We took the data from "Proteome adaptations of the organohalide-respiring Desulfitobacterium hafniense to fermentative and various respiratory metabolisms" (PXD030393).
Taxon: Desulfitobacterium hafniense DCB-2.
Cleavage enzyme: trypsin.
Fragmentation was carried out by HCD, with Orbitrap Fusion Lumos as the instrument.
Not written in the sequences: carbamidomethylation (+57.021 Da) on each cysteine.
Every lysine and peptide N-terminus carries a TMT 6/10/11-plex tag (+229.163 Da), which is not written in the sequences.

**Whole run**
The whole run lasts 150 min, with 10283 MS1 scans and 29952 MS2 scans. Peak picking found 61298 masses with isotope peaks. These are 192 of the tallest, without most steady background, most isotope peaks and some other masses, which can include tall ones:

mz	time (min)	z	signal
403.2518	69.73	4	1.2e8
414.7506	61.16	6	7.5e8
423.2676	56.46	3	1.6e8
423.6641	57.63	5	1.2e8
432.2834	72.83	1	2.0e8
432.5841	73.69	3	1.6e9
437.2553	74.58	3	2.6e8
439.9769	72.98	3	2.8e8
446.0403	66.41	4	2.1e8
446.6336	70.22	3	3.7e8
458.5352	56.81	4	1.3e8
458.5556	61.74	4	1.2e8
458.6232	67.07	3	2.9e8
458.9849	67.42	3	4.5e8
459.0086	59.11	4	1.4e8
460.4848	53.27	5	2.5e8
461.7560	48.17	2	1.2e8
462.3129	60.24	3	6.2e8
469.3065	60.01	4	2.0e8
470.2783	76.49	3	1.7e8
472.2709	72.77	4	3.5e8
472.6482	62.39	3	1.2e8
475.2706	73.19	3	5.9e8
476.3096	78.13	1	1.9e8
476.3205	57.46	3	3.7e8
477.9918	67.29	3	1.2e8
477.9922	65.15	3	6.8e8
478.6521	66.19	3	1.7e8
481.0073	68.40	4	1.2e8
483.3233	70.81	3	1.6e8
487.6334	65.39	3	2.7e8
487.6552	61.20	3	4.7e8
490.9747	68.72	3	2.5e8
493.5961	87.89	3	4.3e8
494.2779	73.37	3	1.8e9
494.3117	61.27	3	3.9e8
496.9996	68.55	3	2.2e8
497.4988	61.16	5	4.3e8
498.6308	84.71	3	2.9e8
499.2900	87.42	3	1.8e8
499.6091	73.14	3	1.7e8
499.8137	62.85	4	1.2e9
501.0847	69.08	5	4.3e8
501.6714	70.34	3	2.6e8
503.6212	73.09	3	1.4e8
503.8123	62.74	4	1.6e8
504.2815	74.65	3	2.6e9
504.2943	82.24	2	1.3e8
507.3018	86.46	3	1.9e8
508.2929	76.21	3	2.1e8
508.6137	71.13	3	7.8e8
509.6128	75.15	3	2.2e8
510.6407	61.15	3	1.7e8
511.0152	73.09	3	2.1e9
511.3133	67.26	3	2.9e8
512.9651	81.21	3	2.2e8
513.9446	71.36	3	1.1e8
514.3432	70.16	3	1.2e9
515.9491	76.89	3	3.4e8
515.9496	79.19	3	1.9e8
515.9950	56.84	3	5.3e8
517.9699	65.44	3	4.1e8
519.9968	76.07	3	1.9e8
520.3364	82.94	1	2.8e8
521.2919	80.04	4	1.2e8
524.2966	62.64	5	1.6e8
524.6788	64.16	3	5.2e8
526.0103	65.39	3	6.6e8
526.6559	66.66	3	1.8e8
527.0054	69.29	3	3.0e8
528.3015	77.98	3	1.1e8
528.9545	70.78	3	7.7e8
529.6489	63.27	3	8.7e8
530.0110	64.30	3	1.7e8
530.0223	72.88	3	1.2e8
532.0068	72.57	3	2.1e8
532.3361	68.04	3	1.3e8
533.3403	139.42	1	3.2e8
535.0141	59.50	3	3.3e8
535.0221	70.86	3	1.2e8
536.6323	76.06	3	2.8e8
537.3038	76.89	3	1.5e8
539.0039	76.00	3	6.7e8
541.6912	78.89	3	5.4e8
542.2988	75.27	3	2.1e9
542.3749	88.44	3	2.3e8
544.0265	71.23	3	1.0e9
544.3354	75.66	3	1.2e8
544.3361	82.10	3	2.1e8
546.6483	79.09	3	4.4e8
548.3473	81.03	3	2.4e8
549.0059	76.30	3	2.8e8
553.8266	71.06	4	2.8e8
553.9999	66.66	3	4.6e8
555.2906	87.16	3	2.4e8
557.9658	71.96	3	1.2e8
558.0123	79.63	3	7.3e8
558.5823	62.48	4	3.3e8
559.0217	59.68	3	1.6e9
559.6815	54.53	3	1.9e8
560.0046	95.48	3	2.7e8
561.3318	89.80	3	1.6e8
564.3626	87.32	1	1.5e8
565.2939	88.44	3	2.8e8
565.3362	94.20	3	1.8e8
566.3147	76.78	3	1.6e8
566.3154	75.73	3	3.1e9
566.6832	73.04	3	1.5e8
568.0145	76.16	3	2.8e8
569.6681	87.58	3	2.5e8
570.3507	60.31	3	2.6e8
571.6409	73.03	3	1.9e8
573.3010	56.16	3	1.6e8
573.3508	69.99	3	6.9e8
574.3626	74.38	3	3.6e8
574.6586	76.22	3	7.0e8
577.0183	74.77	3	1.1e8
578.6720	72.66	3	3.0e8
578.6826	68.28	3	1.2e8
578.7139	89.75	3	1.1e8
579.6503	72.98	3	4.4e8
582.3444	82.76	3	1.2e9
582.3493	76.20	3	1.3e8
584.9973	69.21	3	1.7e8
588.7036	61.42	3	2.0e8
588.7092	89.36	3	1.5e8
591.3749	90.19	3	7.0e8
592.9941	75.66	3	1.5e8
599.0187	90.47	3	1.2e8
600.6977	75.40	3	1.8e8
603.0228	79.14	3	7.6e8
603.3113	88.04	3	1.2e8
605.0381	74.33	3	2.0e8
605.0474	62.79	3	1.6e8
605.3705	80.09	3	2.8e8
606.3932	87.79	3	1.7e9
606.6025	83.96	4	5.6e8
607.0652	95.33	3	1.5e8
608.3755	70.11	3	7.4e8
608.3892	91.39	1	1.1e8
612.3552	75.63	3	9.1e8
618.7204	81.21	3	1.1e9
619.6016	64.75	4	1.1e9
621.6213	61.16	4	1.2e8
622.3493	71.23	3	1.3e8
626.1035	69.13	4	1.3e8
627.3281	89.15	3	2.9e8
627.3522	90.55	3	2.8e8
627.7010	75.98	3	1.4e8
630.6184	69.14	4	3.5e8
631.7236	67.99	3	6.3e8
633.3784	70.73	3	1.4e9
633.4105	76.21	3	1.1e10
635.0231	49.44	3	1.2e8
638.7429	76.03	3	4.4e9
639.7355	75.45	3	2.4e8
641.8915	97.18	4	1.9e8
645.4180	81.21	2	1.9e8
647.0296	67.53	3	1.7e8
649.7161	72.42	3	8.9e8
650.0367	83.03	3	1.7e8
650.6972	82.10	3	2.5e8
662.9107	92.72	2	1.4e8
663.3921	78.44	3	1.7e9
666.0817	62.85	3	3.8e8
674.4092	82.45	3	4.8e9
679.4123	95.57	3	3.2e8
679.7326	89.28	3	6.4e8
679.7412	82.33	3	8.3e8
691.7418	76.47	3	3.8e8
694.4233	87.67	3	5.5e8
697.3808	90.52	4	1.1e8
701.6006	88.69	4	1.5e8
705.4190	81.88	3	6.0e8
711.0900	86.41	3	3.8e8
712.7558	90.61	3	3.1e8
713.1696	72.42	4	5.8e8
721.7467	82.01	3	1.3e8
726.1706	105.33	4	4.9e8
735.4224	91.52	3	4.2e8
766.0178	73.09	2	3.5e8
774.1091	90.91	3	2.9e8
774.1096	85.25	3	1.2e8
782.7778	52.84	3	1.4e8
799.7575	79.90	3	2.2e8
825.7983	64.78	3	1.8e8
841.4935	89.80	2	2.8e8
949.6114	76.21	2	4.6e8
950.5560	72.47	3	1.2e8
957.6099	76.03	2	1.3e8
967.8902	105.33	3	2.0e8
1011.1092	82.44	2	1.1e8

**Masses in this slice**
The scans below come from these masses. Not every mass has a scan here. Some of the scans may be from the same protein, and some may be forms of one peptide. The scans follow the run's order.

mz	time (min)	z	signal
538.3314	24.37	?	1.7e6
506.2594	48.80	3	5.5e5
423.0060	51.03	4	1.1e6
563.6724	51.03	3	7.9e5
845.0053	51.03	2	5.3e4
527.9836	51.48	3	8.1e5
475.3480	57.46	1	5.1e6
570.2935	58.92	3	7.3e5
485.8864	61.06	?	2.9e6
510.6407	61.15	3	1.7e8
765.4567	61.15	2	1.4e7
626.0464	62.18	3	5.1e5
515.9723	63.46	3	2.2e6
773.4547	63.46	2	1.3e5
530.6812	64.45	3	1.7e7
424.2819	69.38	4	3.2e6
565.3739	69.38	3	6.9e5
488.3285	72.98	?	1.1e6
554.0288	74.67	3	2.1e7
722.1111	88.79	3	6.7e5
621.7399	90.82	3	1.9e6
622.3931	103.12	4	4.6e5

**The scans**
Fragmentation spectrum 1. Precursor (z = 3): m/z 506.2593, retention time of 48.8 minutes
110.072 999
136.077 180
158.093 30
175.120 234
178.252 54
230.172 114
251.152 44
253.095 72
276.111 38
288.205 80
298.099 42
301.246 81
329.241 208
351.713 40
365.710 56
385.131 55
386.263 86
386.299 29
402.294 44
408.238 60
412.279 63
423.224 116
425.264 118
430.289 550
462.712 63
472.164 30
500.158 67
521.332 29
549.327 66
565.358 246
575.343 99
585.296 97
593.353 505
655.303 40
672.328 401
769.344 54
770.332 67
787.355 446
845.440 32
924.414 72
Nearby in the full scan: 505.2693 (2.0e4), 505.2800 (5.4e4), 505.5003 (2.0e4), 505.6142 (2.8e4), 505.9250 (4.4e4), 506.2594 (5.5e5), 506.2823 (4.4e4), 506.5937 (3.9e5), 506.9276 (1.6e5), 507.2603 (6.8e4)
Interpretation: VTYHDSCHLR
Estimated probability: 99%
Source protein: 4Fe-4S ferredoxin-type domain-containing protein (Dhaf_3083, B8G045)
Annotated peaks:
  175.120 y1
  288.205 y2
  425.264 y3
  585.296 y4
  672.328 y5
  787.355 y6
  924.414 y7
  462.712 y7++
  329.241 b1
  430.289 b2
  593.353 b3
  365.710 b4++
  845.440 b5
  423.224 b5++
  158.093 y1-NH3
  408.238 y3-NH3
  655.303 y5-NH3
  769.344 y6-H2O
  770.332 y6-NH3
  412.279 b2-H2O
  575.343 b3-H2O
  301.246 a1
  402.294 a2
  565.358 a3
  251.152 HL internal
  253.095 HD internal
  298.099 CH internal
  385.131 SCH internal
  500.158 HDSC internal
  110.072 immonium H
  136.077 immonium Y
  230.172 cleaved tag

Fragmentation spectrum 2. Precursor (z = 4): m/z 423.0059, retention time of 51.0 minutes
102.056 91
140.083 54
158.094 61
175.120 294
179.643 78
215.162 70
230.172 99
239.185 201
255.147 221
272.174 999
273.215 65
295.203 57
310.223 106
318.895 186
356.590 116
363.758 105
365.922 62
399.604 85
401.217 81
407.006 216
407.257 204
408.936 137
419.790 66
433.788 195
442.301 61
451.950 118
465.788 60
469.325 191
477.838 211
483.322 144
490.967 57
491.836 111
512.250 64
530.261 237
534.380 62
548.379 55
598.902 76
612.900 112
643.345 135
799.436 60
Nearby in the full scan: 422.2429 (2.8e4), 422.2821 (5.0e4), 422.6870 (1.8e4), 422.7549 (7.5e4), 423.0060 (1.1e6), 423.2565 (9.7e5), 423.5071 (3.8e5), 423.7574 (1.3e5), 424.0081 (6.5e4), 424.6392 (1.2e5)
Interpretation: RKM[Oxidation]GVIEEPR
Estimated probability: 99%
Source protein: 4Fe-4S ferredoxin-type domain-containing protein (Dhaf_3083, B8G045)
Annotated peaks:
  175.120 y1
  272.174 y2
  401.217 y3
  530.261 y4
  643.345 y5
  799.436 y7
  158.094 y1-NH3
  255.147 y2-NH3
  512.250 y4-H2O
  363.758 b2-NH3++
  465.788 b4-NH3++
  407.006 precursor-CH4SO++++
  102.056 immonium E
  230.172 cleaved tag
  407.257 precursor-CH4SO++++ isotope

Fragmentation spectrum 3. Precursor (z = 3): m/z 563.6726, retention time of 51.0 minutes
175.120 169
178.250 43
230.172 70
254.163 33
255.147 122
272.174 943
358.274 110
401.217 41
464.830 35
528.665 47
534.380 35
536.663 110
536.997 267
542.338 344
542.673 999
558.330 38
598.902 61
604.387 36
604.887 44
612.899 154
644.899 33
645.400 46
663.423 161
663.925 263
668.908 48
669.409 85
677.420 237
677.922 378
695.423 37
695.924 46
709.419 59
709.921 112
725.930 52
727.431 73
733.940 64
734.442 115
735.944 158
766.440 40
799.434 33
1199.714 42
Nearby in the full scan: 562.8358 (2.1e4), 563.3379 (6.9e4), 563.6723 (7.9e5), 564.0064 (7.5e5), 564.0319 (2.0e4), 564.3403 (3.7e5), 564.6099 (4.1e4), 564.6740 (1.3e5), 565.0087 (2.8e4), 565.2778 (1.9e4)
The same neutral mass as scan 2, in a different charge state and at about the same time. Recurring here: that scan's y1, y2, y3 and y7.
Interpretation: RKM[Oxidation]GVIEEPR
Estimated probability: 90%
Source protein: 4Fe-4S ferredoxin-type domain-containing protein (Dhaf_3083, B8G045)
Annotated peaks:
  175.120 y1
  272.174 y2
  401.217 y3
  799.434 y7
  644.899 b7++
  709.419 b8++
  254.163 y2-H2O
  255.147 y2-NH3
  542.338 precursor-CH4SO+++
  230.172 cleaved tag
  645.400 b7++ isotope

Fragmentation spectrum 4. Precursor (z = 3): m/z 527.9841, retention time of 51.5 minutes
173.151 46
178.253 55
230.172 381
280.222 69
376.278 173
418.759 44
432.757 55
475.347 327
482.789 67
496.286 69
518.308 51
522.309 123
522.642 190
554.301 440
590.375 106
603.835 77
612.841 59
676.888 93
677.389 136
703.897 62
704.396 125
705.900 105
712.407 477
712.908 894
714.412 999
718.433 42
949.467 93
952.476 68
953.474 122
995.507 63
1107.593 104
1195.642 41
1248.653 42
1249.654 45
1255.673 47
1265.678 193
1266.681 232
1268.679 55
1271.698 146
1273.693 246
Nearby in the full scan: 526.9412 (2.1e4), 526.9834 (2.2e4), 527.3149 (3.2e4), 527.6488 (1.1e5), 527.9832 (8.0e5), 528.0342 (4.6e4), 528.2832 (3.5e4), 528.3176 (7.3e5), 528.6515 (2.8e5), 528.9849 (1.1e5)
Interpretation: KM[Dioxidation]NQDVK
Estimated probability: 90%
Source protein: 4Fe-4S ferredoxin-type domain-containing protein (Dhaf_3083, B8G045)
Annotated peaks:
  376.278 y1
  475.347 y2
  590.375 y3
  718.433 y4
  995.507 y6
  432.757 b3++
  1107.593 b5
  554.301 b5++
  603.835 b6++
  522.309 precursor-NH3+++
  230.172 cleaved tag
  522.642 precursor-NH3+++ isotope

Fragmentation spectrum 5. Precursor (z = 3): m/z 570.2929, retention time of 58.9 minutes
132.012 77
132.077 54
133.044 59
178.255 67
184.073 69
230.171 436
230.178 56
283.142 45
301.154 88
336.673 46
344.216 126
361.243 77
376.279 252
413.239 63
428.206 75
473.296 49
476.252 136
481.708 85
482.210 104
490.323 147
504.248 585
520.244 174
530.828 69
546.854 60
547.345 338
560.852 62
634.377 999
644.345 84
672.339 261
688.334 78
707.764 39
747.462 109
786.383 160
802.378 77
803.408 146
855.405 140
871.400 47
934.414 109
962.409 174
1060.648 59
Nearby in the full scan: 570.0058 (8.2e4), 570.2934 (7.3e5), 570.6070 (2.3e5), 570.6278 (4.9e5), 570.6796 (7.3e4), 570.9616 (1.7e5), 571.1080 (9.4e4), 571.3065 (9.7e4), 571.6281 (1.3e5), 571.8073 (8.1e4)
Interpretation: NCP[Oxidation]ANCISGNK
Estimated probability: 30%
Source protein: NADH dehydrogenase (Quinone) (Dhaf_1397, B8FNS8), if the peptide is right
Annotated peaks:
  376.279 y1
  490.323 y2
  547.345 y3
  634.377 y4
  747.462 y5
  344.216 b1
  504.248 b2
  688.334 b4
  802.378 b5
  962.409 b6
  473.296 y2-NH3
  476.252 a2
  934.414 a6
  133.044 immonium C(cam)
  230.171 cleaved tag

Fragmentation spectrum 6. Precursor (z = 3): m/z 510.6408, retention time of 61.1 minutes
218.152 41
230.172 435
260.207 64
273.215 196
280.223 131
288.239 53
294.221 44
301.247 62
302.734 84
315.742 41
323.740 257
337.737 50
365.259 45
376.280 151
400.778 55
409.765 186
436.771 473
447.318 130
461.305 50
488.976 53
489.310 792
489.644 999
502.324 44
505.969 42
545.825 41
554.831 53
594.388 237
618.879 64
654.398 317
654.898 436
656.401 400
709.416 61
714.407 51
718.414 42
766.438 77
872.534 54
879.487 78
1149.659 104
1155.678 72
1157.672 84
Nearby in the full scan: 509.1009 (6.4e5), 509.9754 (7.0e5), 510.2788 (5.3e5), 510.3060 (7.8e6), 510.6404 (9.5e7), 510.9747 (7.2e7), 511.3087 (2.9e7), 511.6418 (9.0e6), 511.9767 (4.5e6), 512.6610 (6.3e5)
Interpretation: KSM[Oxidation]DFAK
Estimated probability: 90%
Source protein: 4Fe-4S ferredoxin-type domain-containing protein (Dhaf_3083, B8G045)
Annotated peaks:
  376.280 y1
  447.318 y2
  594.388 y3
  709.416 y4
  294.221 b1++
  337.737 b2++
  879.487 y6-CH4SO
  872.534 b4-CH4SO
  489.310 precursor-CH4SO+++
  230.172 cleaved tag
  489.644 precursor-CH4SO+++ isotope

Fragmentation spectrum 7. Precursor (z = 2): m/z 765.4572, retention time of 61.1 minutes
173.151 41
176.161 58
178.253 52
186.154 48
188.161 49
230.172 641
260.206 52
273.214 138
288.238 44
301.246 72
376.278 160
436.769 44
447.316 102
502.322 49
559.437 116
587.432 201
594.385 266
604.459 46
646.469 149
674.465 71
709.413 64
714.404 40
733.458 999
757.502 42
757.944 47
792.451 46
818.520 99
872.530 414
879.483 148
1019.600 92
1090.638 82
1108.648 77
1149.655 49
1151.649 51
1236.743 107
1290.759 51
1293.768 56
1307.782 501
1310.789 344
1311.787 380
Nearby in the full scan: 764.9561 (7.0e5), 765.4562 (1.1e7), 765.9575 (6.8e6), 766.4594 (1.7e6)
The same neutral mass as scan 6, in a different charge state and at about the same time. Recurring here: that scan's y1, y2, y3 and y4.
Interpretation: KSM[Oxidation]DFAK
Estimated probability: 95%
Source protein: 4Fe-4S ferredoxin-type domain-containing protein (Dhaf_3083, B8G045)
Annotated peaks:
  376.278 y1
  447.316 y2
  594.385 y3
  709.413 y4
  587.432 b1
  674.465 b2
  792.451 y5-CH4SO
  879.483 y6-CH4SO
  757.502 b3-CH4SO
  872.530 b4-CH4SO
  1019.600 b5-CH4SO
  1090.638 b6-CH4SO
  559.437 a1
  646.469 a2
  733.458 precursor-CH4SO++
  230.172 cleaved tag

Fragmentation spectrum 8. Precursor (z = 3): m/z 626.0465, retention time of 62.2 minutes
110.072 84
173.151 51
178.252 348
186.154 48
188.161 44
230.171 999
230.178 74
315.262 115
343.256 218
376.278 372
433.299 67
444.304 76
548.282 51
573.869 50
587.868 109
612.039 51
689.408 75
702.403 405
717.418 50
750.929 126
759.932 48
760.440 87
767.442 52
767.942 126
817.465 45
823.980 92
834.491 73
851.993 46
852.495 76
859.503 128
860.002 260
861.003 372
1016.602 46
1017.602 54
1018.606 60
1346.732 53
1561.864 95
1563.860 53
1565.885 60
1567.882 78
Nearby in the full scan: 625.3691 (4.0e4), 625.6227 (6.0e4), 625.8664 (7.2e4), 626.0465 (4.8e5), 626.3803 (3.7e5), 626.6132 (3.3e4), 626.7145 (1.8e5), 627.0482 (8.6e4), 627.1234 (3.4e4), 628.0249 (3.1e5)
Interpretation: LTGTSAGKPNDK
Estimated probability: 99%
Source protein: Urocanate reductase (Dhaf_1713, B8FPU5)
Annotated peaks:
  376.278 y1
  702.403 y4
  767.442 y11++
  343.256 b1
  444.304 b2
  689.408 b5
  760.440 b6
  817.465 b7
  587.868 b8++
  750.929 b11++
  315.262 a1
  230.171 cleaved tag

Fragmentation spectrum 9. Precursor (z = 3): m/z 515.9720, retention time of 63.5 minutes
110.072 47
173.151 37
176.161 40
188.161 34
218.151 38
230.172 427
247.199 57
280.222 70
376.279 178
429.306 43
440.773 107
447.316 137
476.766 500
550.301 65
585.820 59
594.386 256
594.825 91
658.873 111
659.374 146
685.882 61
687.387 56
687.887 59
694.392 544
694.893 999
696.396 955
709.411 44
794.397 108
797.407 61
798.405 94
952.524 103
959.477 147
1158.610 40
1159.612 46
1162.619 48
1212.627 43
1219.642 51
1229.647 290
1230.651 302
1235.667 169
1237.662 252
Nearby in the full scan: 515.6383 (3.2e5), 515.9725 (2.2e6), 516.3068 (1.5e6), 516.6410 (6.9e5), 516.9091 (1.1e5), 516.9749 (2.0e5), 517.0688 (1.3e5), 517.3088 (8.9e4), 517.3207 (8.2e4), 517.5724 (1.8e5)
Compared with scan 6, this peptide measures about 15.99 Da heavier. The peaks in common include that scan's y1, y2, y3 and y4.
Interpretation: KSM[Dioxidation]DFAK
Estimated probability: 85%
Source protein: 4Fe-4S ferredoxin-type domain-containing protein (Dhaf_3083, B8G045)
Annotated peaks:
  376.279 y1
  447.316 y2
  594.386 y3
  709.411 y4
  959.477 y6
  952.524 b4
  476.766 b4++
  550.301 b5++
  585.820 b6++
  429.306 y2-H2O
  230.172 cleaved tag

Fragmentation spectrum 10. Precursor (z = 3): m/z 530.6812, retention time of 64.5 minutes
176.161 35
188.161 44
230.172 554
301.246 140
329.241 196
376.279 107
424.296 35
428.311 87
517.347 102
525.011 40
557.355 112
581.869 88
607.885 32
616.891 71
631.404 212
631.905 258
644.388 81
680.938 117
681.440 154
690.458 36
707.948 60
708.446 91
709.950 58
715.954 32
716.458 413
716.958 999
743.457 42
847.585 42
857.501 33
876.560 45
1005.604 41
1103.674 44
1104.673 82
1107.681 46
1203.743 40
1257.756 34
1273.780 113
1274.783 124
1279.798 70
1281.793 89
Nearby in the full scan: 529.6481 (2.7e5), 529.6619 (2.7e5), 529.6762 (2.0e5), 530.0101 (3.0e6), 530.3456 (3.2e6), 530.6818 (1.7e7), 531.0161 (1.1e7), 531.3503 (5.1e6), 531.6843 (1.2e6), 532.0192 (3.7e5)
Interpretation: VVESVNKK
Estimated probability: 99%
Source protein: Transcription antitermination protein NusB (nusB, B8FQ61)
Annotated peaks:
  376.279 y1
  847.585 y3
  424.296 y3++
  517.347 y5++
  581.869 y6++
  631.404 y7++
  329.241 b1
  428.311 b2
  557.355 b3
  644.388 b4
  743.457 b5
  857.501 b6
  607.885 b7++
  301.246 a1
  525.011 precursor-NH3+++
  230.172 cleaved tag
  631.905 y7++ isotope

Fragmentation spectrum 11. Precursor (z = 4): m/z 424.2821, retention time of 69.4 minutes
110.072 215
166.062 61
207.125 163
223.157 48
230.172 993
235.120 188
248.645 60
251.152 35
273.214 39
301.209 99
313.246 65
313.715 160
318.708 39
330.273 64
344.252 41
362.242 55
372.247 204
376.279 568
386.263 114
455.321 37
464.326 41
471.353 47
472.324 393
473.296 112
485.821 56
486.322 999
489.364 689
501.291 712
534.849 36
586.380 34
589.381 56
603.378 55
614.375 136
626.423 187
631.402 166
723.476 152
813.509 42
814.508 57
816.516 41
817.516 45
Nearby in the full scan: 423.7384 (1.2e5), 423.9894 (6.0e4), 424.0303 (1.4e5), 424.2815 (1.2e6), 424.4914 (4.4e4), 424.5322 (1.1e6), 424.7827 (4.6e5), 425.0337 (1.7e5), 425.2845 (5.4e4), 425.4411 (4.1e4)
Interpretation: AAELKPHLK
Estimated probability: 99%
Source protein: Uncharacterized protein (Dhaf_4438, B8FVP1)
Annotated peaks:
  376.279 y1
  489.364 y2
  626.423 y3
  313.715 y3++
  723.476 y4
  362.242 y4++
  301.209 b1
  372.247 b2
  501.291 b3
  614.375 b4
  486.322 b5++
  534.849 b6++
  603.378 b7++
  471.353 y2-H2O
  273.214 a1
  344.252 a2
  473.296 a3
  586.380 a4
  207.125 PH-CO internal
  223.157 HL-CO internal
  235.120 PH internal
  251.152 HL internal
  455.321 KP internal
  110.072 immonium H
  230.172 cleaved tag

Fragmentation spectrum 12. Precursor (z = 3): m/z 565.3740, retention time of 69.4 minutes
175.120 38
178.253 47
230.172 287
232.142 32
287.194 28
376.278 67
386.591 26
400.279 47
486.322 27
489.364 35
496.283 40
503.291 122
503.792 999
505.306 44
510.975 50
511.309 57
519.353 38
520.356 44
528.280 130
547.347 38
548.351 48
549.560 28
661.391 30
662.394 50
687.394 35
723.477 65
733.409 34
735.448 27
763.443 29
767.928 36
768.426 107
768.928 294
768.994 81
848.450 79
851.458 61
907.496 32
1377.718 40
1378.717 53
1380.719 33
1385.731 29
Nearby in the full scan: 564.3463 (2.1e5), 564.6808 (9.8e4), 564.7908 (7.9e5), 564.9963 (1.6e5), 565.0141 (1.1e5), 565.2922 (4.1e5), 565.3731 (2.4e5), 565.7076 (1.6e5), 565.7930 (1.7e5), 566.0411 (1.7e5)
The same neutral mass as scan 11, in a different charge state and at about the same time. Shared peaks include that scan's b5++, y1, y2 and y4.
Interpretation: AAELKPHLK
Estimated probability: 90%
Source protein: Uncharacterized protein (Dhaf_4438, B8FVP1)
Annotated peaks:
  376.278 y1
  489.364 y2
  723.477 y4
  486.322 b5++
  230.172 cleaved tag

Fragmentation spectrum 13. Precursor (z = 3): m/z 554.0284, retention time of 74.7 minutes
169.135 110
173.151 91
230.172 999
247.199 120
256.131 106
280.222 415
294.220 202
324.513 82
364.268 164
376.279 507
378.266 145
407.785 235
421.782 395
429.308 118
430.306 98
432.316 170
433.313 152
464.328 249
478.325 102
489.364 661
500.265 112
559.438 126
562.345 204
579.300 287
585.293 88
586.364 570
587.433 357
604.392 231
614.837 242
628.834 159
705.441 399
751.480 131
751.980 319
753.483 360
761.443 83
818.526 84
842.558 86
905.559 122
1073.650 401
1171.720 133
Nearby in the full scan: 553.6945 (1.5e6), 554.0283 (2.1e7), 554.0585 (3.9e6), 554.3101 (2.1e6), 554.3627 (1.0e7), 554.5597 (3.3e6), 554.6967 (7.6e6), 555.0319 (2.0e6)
Interpretation: KPASITDIK
Estimated probability: 99%
Source protein: Fumarate reductase/succinate dehydrogenase flavoprotein domain protein (Dhaf_1103, B8FZT9)
Annotated peaks:
  376.279 y1
  489.364 y2
  604.392 y3
  705.441 y4
  818.526 y5
  905.559 y6
  1073.650 y8
  587.433 b1
  294.220 b1++
  378.266 b3++
  842.558 b4
  421.782 b4++
  478.325 b5++
  1171.720 b7
  586.364 b7++
  559.438 a1
  256.131 PAS internal
  585.293 PASITD internal
  230.172 cleaved tag

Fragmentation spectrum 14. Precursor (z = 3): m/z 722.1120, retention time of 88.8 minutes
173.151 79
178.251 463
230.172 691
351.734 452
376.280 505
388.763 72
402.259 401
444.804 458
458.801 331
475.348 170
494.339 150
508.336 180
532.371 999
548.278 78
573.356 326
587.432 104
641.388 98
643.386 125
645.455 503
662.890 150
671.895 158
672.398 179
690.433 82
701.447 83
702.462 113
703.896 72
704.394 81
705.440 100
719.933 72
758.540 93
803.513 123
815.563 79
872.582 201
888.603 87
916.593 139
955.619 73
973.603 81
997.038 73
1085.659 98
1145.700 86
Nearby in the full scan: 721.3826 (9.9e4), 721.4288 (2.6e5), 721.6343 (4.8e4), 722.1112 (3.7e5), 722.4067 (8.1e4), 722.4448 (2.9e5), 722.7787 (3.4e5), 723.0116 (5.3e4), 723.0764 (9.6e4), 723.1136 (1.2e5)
Interpretation: EETKAQTLTVQVK selected as M+2
Estimated probability: 98%
Source protein: DNA polymerase IV (dinB, B8G1R4)
Annotated peaks:
  376.280 y1
  475.348 y2
  702.462 y4
  351.734 y4++
  803.513 y5
  402.259 y5++
  916.593 y6
  458.801 y6++
  1145.700 y8
  573.356 y8++

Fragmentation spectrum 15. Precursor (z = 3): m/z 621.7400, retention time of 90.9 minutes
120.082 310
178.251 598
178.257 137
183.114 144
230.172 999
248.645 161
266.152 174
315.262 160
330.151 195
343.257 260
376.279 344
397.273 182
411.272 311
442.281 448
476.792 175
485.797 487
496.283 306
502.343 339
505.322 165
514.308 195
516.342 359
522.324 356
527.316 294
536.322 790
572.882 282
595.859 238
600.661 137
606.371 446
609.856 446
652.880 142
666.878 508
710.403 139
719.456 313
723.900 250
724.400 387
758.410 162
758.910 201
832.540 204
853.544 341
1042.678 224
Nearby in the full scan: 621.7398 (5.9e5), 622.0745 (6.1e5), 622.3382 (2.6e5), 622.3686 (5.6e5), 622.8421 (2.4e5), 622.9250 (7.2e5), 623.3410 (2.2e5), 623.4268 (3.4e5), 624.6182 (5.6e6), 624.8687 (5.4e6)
Interpretation: YKAPLLLTEK
Estimated probability: 99%
Source protein: N-acetylmuramoyl-L-alanine amidase (Dhaf_2674, B8FW88)
Annotated peaks:
  376.279 y1
  505.322 y2
  606.371 y3
  719.456 y4
  832.540 y5
  1042.678 y7
  411.272 b3++
  516.342 b5++
  572.882 b6++
  230.172 cleaved tag

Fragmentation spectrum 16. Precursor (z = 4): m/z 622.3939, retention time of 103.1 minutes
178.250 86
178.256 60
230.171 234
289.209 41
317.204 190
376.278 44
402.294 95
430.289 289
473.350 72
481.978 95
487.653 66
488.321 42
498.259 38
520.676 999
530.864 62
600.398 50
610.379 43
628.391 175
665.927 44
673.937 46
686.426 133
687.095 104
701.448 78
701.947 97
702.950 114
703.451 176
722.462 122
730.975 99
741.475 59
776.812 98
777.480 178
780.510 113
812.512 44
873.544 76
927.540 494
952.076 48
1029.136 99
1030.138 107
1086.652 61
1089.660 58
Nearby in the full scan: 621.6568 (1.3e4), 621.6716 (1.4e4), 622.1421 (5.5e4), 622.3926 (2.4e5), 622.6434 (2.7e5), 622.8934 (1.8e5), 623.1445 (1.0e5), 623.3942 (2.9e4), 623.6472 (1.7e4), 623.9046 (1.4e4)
Interpretation: SLPTIADVPFRDVIKK
Estimated probability: 99%
Source protein: 4Fe-4S ferredoxin-type domain-containing protein (Dhaf_3083, B8G045)
Annotated peaks:
  376.278 y1
  473.350 y4++
  530.864 y5++
  730.975 y8++
  487.653 y8+++
  780.510 y9++
  520.676 y9+++
  873.544 y11++
  1029.136 y14++
  686.426 y14+++
  317.204 b1
  430.289 b2
  628.391 b4
  741.475 b5
  812.512 b6
  927.540 b7
  600.398 y6-NH3++
  673.937 y7-NH3++
  722.462 y8-NH3++
  610.379 b4-H2O
  289.209 a1
  402.294 a2
  498.259 PTIAD internal
  230.171 cleaved tag

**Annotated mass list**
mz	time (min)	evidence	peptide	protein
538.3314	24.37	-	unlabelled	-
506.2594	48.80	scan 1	VTYHDSCHLR	4Fe-4S ferredoxin-type domain-containing protein (B8G045)
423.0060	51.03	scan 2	RKM[Oxidation]GVIEEPR	4Fe-4S ferredoxin-type domain-containing protein (B8G045)
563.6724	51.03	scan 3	RKM[Oxidation]GVIEEPR	4Fe-4S ferredoxin-type domain-containing protein (B8G045)
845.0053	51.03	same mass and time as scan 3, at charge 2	RKM[Oxidation]GVIEEPR	4Fe-4S ferredoxin-type domain-containing protein (B8G045)
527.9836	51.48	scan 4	KM[Dioxidation]NQDVK	4Fe-4S ferredoxin-type domain-containing protein (B8G045)
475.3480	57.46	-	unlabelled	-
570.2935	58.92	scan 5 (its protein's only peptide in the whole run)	NCP[Oxidation]ANCISGNK (only a guess)	NADH dehydrogenase (Quinone) (B8FNS8), if the peptide is right (rests on one peptide)
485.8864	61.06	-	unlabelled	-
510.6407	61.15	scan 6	KSM[Oxidation]DFAK	4Fe-4S ferredoxin-type domain-containing protein (B8G045)
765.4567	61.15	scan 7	KSM[Oxidation]DFAK	4Fe-4S ferredoxin-type domain-containing protein (B8G045)
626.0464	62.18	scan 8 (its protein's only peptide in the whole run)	LTGTSAGKPNDK	Urocanate reductase (B8FPU5) (rests on one peptide)
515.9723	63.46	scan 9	KSM[Dioxidation]DFAK	4Fe-4S ferredoxin-type domain-containing protein (B8G045)
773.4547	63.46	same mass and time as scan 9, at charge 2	KSM[Dioxidation]DFAK	4Fe-4S ferredoxin-type domain-containing protein (B8G045)
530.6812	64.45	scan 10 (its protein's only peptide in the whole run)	VVESVNKK	nusB (rests on one peptide)
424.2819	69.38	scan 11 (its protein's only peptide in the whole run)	AAELKPHLK	Uncharacterized protein (B8FVP1) (rests on one peptide)
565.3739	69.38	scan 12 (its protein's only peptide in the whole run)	AAELKPHLK	Uncharacterized protein (B8FVP1) (rests on one peptide)
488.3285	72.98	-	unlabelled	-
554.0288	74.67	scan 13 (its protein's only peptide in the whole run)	KPASITDIK	Fumarate reductase/succinate dehydrogenase flavoprotein domain protein (B8FZT9) (rests on one peptide)
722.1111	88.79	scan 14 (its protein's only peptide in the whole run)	EETKAQTLTVQVK selected as M+2	dinB (rests on one peptide)
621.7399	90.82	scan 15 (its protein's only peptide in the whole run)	YKAPLLLTEK	N-acetylmuramoyl-L-alanine amidase (B8FW88) (rests on one peptide)
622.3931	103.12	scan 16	SLPTIADVPFRDVIKK	4Fe-4S ferredoxin-type domain-containing protein (B8G045)

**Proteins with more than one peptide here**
- Scans 1, 2, 3, 4, 6, 7, 9 and 16: 5 peptides of 4Fe-4S ferredoxin-type domain-containing protein (Dhaf_3083, B8G045). These scans cover residues 447-468, 580-586 and 605-624 of its 717 residues.